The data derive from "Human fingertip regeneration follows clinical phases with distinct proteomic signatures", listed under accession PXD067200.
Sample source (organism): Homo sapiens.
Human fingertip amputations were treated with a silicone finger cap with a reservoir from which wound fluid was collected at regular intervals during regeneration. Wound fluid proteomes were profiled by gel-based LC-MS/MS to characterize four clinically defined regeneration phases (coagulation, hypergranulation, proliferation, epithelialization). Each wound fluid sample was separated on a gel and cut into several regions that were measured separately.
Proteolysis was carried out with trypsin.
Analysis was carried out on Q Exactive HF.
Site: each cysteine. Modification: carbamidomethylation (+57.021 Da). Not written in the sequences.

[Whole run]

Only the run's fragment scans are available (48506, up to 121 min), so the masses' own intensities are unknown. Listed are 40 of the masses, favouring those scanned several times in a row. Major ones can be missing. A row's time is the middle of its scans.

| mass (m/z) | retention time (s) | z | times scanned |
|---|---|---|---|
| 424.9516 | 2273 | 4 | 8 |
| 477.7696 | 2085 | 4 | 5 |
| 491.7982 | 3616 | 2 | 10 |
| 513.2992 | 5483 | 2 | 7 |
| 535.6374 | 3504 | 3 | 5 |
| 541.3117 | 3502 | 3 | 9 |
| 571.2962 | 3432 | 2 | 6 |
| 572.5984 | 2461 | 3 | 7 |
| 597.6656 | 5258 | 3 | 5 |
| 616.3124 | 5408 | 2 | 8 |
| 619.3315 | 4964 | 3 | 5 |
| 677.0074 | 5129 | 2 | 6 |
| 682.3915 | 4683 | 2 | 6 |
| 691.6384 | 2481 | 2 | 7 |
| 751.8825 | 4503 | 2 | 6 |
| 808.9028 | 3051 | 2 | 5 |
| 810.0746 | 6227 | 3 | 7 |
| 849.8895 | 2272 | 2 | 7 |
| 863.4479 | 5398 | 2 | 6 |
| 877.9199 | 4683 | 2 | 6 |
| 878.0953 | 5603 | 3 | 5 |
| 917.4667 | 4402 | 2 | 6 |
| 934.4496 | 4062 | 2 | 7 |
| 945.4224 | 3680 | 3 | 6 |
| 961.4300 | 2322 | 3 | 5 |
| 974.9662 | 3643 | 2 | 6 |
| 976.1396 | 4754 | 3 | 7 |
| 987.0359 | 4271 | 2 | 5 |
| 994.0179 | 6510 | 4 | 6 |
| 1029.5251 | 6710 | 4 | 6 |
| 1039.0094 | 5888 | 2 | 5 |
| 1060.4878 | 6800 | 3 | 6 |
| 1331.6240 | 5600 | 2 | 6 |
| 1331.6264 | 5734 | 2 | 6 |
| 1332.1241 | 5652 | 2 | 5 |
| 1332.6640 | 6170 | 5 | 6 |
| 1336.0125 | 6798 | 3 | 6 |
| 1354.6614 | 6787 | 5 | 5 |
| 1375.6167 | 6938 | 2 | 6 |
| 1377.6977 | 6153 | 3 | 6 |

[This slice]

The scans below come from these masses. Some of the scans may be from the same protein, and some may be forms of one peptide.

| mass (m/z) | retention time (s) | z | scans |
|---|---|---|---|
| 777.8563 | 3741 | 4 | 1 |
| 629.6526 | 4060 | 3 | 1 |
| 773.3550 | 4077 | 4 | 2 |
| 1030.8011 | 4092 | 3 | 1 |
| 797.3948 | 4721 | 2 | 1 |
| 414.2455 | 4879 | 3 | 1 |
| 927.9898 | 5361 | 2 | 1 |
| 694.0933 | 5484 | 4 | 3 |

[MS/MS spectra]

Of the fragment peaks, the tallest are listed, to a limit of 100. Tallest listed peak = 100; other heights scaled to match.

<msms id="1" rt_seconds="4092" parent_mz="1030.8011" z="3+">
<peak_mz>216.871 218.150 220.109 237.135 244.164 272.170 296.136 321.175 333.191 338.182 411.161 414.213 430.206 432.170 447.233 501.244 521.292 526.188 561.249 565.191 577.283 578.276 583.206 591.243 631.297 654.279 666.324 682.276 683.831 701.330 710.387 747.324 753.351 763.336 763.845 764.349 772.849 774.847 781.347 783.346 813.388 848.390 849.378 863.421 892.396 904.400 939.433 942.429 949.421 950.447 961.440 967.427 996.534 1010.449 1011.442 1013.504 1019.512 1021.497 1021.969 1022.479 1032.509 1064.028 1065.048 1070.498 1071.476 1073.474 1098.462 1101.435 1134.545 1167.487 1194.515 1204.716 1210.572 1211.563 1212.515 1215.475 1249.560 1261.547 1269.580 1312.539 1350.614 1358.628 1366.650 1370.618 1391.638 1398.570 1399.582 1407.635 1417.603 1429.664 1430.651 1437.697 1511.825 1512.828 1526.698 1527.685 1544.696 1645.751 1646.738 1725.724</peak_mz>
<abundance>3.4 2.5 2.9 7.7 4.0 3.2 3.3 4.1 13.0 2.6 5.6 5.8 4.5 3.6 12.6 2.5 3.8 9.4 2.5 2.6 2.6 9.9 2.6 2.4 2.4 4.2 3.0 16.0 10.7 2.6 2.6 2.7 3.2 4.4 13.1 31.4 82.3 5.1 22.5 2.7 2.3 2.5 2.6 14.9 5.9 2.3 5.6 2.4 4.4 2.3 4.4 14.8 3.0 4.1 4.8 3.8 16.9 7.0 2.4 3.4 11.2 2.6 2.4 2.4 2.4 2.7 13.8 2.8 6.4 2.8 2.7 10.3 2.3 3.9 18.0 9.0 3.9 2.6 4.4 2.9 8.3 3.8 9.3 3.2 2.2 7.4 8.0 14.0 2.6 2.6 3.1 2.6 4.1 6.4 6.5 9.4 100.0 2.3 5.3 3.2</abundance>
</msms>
Match: GEFYSENHHNPPPFAPPVMEFPAAHDR
Probability correct: 0.90
Alternatives: none
Annotation: y6 (666.324) | y7 +F (813.388) | y8 +E (942.429) | y9 +M (1073.474) | y11 +PV (1269.580) | y12 +P (1366.650) | y12 2+ (683.831) | y13 +A (1437.697) | y19 2+ (1064.028) | b9 (1101.435) | b10 +N (1215.475) | b11 +P (1312.539) | b22 2+ (1261.547) | y10-NH3 2+ (578.276) | y24-NH3 2+ (1370.618)

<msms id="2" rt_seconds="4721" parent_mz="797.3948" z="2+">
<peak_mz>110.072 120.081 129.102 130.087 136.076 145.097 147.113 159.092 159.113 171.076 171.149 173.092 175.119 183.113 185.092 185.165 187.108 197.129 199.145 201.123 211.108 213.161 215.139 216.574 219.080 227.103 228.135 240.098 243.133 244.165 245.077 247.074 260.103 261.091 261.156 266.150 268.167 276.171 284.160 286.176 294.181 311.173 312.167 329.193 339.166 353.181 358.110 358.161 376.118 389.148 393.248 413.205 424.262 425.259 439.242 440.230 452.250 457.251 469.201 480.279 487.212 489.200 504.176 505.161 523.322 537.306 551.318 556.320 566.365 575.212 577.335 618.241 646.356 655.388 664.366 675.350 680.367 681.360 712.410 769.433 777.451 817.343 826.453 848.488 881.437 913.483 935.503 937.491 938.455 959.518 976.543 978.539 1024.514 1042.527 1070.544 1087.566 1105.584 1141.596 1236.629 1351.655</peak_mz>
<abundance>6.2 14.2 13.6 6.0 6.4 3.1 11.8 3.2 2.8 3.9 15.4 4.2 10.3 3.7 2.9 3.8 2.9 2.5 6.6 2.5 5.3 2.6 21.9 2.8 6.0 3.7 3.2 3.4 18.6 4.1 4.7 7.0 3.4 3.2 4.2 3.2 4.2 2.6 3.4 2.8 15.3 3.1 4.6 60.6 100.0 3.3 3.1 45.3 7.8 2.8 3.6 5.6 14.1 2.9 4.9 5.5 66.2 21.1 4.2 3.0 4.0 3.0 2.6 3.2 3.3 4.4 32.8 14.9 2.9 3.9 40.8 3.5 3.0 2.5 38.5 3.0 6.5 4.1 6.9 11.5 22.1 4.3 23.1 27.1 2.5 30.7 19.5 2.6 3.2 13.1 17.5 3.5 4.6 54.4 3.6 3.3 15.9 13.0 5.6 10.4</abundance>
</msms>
Match: LEDMEQALSPSVFK
Probability correct: 0.99
Alternatives: none
Annotation: y1 +K (147.113) | y2 +F (294.181) | y3 +V (393.248) | y4 +S (480.279) | y5 +P (577.335) | y6 +S (664.366) | y7 +L (777.451) | y8 +A (848.488) | y9 +Q (976.543) | y10 +E (1105.584) | y11 +M (1236.629) | y12 +D (1351.655) | b2 +LE (243.133) | b3 +D (358.161) | b4 +M (489.200) | b5 +E (618.241) | b7 +QA (817.343) | y1-H2O (129.102) | y1-NH3 (130.087) | y2-H2O (276.171) | y6-H2O (646.356) | y9-NH3 (959.518) | a2 (215.139) | internal-PSV-H2O (266.150) | internal-PSV (284.160) | internal-EDM (376.118) | internal-MEQ (389.148) | internal-DMEQ (504.176) | internal-EDME (505.161) | imm. F (120.081)

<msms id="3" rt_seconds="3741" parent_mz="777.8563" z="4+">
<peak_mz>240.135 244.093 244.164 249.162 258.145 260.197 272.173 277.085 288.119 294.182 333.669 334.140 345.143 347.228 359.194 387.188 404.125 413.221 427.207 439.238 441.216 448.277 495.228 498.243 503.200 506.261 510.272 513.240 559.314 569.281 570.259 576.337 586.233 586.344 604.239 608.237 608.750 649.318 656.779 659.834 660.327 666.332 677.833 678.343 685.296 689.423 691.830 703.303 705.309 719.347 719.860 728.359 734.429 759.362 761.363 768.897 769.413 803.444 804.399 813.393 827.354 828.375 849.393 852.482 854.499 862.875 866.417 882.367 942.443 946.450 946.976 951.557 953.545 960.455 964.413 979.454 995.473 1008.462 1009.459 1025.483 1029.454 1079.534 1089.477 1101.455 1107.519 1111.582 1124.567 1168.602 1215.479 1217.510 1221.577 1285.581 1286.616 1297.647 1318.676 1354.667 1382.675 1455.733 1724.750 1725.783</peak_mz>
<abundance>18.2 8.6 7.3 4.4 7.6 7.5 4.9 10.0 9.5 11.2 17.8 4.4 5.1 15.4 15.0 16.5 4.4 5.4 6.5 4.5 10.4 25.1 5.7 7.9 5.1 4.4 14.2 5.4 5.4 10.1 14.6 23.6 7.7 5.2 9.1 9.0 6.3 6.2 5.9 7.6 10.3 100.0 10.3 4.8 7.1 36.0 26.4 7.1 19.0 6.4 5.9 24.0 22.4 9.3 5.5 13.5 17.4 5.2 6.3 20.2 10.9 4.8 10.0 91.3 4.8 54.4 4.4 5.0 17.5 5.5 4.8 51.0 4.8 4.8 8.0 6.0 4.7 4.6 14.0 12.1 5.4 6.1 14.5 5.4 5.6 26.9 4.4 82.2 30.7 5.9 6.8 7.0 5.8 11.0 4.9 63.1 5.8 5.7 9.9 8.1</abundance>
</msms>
Match: GEFYSENHHNPPPFAPPVM[Oxidation]EFPAAHDR as its M+2 isotope
Probability correct: 0.99
Alternatives: none
Annotation: y3 +HDR (427.207) | y4 +A (498.243) | y5 +A (569.281) | y6 +P (666.332) | y6 2+ (333.669) | y7 +F (813.393) | y8 +E (942.443) | y9 +M[Oxidation] (1089.477) | y11 +PV (1285.581) | y12 +P (1382.675) | y12 2+ (691.830) | y15 2+ +PFA (849.393) | y17 2+ +PP (946.450) | b3 +GEF (334.140) | b9 (1101.455) | b10 +N (1215.479) | b10 2+ (608.237) | b11 2+ +P (656.779) | b12 2+ +P (705.309) | b14 2+ +PF (827.354) | b15 +A (1724.750) | b15 2+ (862.875) | b18 2+ +PPV (1009.459) | y6-NH3 (649.318) | y9-CH4SO (1025.483) | y12-CH4SO 2+ (659.834) | internal-PAA (240.135) | internal-PPV (294.182) | internal-PPFA (413.221) | internal-PPVM[Oxidation] (441.216) | internal-PPPFA (510.272) | internal-PPVM[Oxidation]E (570.259)

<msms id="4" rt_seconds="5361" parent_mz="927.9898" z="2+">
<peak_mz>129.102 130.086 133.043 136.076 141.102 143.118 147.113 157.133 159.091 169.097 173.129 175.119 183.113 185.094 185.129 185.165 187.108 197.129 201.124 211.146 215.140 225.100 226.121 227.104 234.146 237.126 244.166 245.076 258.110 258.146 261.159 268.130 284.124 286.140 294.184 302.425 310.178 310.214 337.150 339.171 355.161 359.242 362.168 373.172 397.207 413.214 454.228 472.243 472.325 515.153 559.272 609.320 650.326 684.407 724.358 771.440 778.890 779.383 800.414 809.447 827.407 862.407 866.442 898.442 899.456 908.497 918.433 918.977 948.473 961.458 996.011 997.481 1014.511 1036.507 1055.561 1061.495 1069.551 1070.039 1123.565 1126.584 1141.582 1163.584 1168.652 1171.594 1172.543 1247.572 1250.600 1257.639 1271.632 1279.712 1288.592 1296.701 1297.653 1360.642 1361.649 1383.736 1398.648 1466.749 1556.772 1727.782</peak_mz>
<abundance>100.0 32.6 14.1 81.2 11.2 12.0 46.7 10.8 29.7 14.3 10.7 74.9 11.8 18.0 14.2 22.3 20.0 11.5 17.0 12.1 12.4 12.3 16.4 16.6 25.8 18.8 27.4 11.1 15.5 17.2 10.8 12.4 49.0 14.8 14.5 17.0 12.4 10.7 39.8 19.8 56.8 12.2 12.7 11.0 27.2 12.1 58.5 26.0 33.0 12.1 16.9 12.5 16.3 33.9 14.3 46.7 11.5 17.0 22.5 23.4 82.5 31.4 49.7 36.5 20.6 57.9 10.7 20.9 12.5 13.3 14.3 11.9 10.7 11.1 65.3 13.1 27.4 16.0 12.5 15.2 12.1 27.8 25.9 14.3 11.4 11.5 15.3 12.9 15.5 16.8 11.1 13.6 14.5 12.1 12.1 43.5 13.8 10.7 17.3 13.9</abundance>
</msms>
Match: [Formyl]-GVTSVSQIFHSPDLAIR
Probability correct: 0.85
Alternatives: none
Annotation: y1 +R (175.119) | y3 +AI (359.242) | y4 +L (472.325) | y6 +PD (684.407) | y7 +S (771.440) | y8 +H (908.497) | y9 +F (1055.561) | y10 +I (1168.652) | y11 +Q (1296.701) | y12 +S (1383.736) | b2 +[Formyl]-GV (185.094) | b3 +T (286.140) | b4 +S (373.172) | b5 +V (472.243) | b6 +S (559.272) | b8 +QI (800.414) | b11 +FHS (1171.594) | b3-H2O (268.130) | b4-H2O (355.161) | b5-H2O (454.228) | b12-H2O (1250.600) | a3 (258.146) | parent-H2O 2+ (918.977) | internal-PDLA (397.207)

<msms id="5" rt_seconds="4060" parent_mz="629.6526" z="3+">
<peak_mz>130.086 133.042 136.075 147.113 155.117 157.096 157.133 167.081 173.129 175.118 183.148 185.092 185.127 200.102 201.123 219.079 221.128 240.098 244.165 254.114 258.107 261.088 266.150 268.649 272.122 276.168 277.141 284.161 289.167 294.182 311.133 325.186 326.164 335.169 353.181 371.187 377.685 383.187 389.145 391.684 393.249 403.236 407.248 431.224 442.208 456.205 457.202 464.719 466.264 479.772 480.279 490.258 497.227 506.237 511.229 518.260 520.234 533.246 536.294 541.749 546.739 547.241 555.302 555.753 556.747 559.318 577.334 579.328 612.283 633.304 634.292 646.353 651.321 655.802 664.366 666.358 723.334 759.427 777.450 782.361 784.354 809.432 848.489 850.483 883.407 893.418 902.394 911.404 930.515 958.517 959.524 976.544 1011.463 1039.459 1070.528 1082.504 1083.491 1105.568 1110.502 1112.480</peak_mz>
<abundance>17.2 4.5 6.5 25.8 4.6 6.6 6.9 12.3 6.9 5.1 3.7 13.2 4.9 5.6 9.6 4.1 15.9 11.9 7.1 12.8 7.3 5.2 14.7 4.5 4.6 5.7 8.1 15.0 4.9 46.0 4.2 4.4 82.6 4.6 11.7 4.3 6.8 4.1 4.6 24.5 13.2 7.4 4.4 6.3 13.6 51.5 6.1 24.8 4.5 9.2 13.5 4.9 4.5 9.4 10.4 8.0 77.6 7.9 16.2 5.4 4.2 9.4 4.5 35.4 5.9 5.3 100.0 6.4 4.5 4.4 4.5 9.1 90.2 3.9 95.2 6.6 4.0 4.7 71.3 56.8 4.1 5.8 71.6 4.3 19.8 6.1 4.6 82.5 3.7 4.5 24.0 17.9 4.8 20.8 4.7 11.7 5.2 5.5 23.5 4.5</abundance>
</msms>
Compared with scan 2, this peptide measures about 293.16 Da heavier. Recurring here: that scan's y2, y3, y4, y5, y6, y7, y8 and y9. Moved by the same mass: that scan's b2 to 536.294 (b4 here), b3 to 651.321 (b5 here), b4 to 782.361 (b6 here), b5 to 911.404 (b7 here), b7 to 1110.502 (b9 here).
Match: HRLEDMEQALSPSVFK
Probability correct: 0.99
Alternatives: none
Annotation: y1 +K (147.113) | y2 +F (294.182) | y3 +V (393.249) | y4 +S (480.279) | y5 +P (577.334) | y6 +S (664.366) | y7 +L (777.450) | y8 +A (848.489) | y9 +Q (976.544) | b3 +HRL (407.248) | b4 +E (536.294) | b4 2+ (268.649) | b5 +D (651.321) | b5 2+ (326.164) | b6 +M (782.361) | b6 2+ (391.684) | b7 +E (911.404) | b7 2+ (456.205) | b8 +Q (1039.459) | b8 2+ (520.234) | b9 +A (1110.502) | b9 2+ (555.753) | y1-NH3 (130.086) | y2-H2O (276.168) | y5-H2O (559.318) | y6-H2O (646.353) | y9-NH3 (959.524) | y9-H2O 2+ (479.772) | b2-NH3 (277.141) | b5-H2O (633.304) | b5-NH3 (634.292) | b8-H2O 2+ (511.229) | b9-NH3 2+ (547.241) | a7 (883.407) | a8 (1011.463) | a9 (1082.504) | internal-SP-CO (157.096) | internal-AL-CO (157.133) | internal-SP-H2O (167.081) | internal-LS-CO (173.129) | internal-SP (185.092) | internal-AL (185.127) | internal-QA (200.102) | internal-LS (201.123) | internal-EQ-H2O (240.098) | internal-SPS-H2O (254.114) | internal-EQ (258.107) | internal-ME (261.088) | internal-PSV-H2O (266.150) | internal-SPS (272.122) | internal-PSV (284.161)

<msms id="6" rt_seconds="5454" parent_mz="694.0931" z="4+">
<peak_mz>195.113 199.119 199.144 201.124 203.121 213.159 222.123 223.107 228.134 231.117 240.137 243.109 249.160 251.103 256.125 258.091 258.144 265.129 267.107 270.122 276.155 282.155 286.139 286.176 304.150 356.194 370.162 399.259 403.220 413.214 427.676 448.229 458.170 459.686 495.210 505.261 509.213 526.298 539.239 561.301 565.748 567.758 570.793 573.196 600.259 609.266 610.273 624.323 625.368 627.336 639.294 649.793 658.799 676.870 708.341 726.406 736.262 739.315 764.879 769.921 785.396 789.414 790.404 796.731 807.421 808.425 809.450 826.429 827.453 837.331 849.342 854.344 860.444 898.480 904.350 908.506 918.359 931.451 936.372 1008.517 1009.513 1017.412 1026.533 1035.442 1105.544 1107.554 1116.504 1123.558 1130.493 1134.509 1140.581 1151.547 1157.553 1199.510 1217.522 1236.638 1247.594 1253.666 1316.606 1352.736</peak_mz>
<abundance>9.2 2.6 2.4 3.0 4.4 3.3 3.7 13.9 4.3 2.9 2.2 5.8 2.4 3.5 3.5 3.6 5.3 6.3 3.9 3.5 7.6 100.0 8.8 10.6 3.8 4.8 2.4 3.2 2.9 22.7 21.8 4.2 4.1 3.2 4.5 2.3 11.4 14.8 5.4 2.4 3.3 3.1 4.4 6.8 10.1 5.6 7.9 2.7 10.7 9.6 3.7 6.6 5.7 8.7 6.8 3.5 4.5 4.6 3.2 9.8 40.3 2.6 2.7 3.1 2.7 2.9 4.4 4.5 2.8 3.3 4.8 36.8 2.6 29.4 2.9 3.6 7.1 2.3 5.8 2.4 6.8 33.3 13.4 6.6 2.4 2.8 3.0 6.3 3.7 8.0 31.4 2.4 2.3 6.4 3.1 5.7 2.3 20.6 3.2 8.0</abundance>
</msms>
Match: not identified

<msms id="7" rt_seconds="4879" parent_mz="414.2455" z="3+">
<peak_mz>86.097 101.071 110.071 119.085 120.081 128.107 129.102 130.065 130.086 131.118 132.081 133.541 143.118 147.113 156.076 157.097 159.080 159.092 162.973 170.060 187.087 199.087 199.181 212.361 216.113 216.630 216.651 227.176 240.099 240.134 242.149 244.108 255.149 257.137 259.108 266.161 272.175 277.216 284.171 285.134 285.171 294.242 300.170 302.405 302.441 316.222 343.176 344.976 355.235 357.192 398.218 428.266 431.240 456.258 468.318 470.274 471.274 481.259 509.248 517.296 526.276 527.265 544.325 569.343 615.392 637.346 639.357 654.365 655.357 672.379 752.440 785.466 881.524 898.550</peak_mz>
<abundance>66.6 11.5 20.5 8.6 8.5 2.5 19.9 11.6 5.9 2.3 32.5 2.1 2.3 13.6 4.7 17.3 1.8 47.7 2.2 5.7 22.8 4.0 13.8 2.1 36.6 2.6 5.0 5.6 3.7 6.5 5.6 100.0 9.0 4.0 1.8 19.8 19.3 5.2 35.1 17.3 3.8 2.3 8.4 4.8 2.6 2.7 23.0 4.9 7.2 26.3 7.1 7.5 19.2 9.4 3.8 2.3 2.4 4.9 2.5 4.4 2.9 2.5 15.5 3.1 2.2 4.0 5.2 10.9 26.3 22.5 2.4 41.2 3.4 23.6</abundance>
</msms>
Match: VGWLIQLFHK
Probability correct: 0.99
Alternatives: none
Annotation: y1 +K (147.113) | y2 +H (284.171) | y3 +F (431.240) | y4 +L (544.325) | y5 +Q (672.379) | y6 +I (785.466) | y7 +L (898.550) | b2 +VG (157.097) | b3 +W (343.176) | b4 +L (456.258) | b5 +I (569.343) | y1-NH3 (130.086) | y2-H2O (266.161) | y5-NH3 (655.357) | y7-NH3 (881.524) | a2 (129.102) | a4 (428.266) | internal-LI-CO (199.181) | internal-GW-CO (216.113) | internal-LI (227.176) | internal-IQ (242.149) | internal-GW (244.108) | internal-FH-CO (257.137) | internal-WL-CO (272.175) | internal-FH (285.134) | internal-WL (300.170) | internal-LIQ (355.235) | internal-GWL (357.192) | internal-LFH (398.218) | internal-LIQL (468.318) | internal-GWLI (470.274) | internal-QLFH (526.276) | imm. L/I (86.097) | imm. Q (101.071) | imm. H (110.071) | imm. F (120.081) | imm. W (159.092)

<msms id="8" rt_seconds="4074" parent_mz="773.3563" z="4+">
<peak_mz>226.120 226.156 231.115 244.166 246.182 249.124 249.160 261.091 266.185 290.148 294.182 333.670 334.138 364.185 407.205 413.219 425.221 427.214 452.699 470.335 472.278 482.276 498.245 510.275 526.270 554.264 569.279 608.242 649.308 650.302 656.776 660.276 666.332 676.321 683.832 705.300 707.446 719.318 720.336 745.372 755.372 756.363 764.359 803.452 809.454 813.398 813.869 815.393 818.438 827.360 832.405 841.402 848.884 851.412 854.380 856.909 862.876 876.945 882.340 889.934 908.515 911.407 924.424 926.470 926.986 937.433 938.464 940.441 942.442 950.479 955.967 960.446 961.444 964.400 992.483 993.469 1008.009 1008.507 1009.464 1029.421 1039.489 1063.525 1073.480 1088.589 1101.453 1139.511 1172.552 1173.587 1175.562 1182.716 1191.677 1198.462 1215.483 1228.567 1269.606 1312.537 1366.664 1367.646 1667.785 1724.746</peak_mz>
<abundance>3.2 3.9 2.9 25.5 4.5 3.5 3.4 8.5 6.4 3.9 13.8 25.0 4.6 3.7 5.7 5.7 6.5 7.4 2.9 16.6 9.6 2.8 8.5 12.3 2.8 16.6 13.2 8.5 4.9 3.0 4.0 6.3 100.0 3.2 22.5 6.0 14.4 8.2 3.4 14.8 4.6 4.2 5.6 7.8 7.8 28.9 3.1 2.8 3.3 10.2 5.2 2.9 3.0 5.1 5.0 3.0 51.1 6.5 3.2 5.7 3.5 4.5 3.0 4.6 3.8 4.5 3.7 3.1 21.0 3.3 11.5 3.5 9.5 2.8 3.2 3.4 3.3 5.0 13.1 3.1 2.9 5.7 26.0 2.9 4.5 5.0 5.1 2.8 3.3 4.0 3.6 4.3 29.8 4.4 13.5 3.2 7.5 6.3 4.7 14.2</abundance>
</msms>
Same neutral mass as scan 1, at another charge and at about the same time. Recurring here: scan 1's b11, y6, y7, y8, y9, y11, y12 and y12 2+.
Match: GEFYSENHHNPPPFAPPVMEFPAAHDR
Probability correct: 0.99
Alternatives: none
Annotation: y2 +DR (290.148) | y4 +AH (498.245) | y5 +A (569.279) | y6 +P (666.332) | y6 2+ (333.670) | y7 +F (813.398) | y7 2+ (407.205) | y8 +E (942.442) | y9 +M (1073.480) | y10 +V (1172.552) | y11 +P (1269.606) | y12 +P (1366.664) | y12 2+ (683.832) | y15 2+ +PFA (841.402) | y16 2+ +P (889.934) | y17 2+ +P (938.464) | y20 3+ +HHN (755.372) | b3 +GEF (334.138) | b9 (1101.453) | b10 +N (1215.483) | b10 2+ (608.242) | b11 +P (1312.537) | b11 2+ (656.776) | b12 2+ +P (705.300) | b14 2+ +PF (827.360) | b15 +A (1724.746) | b15 2+ (862.876) | b16 2+ +P (911.407) | b18 2+ +PV (1009.464) | b20 2+ +ME (1139.511) | y6-NH3 (649.308) | y8-H2O (924.424) | y15-H2O 2+ (832.405) | b10-NH3 (1198.462) | internal-VM (231.115) | internal-ME (261.091) | internal-PPV (294.182) | internal-PPFA (413.219) | internal-PPVM (425.221) | internal-PPPFA (510.275) | internal-PPVME (554.264)

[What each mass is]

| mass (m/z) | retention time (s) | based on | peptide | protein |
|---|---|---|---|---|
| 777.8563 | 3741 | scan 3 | GEFYSENHHNPPPFAPPVM[Oxidation]EFPAAHDR as its M+2 isotope | BPI |
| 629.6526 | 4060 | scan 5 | HRLEDMEQALSPSVFK | SERPING1 |
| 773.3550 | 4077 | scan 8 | GEFYSENHHNPPPFAPPVMEFPAAHDR | BPI |
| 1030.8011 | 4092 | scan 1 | GEFYSENHHNPPPFAPPVMEFPAAHDR | BPI |
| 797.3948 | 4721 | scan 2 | LEDMEQALSPSVFK | SERPING1 |
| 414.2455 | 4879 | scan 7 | VGWLIQLFHK | BPI |
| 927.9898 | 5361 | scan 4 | [Formyl]-GVTSVSQIFHSPDLAIR | SERPING1 |
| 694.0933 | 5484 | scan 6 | unknown | - |

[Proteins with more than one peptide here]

- Scans 1, 3, 7 and 8: 2 peptides of Bactericidal permeability-increasing protein (BPI, P17213). These scans cover residues 182-191 and 257-283 of its 487 residues.
- Scans 2, 4 and 5: 3 peptides of Plasma protease C1 inhibitor (SERPING1, P05155). These scans cover residues 217-233 and 365-380 of its 500 residues.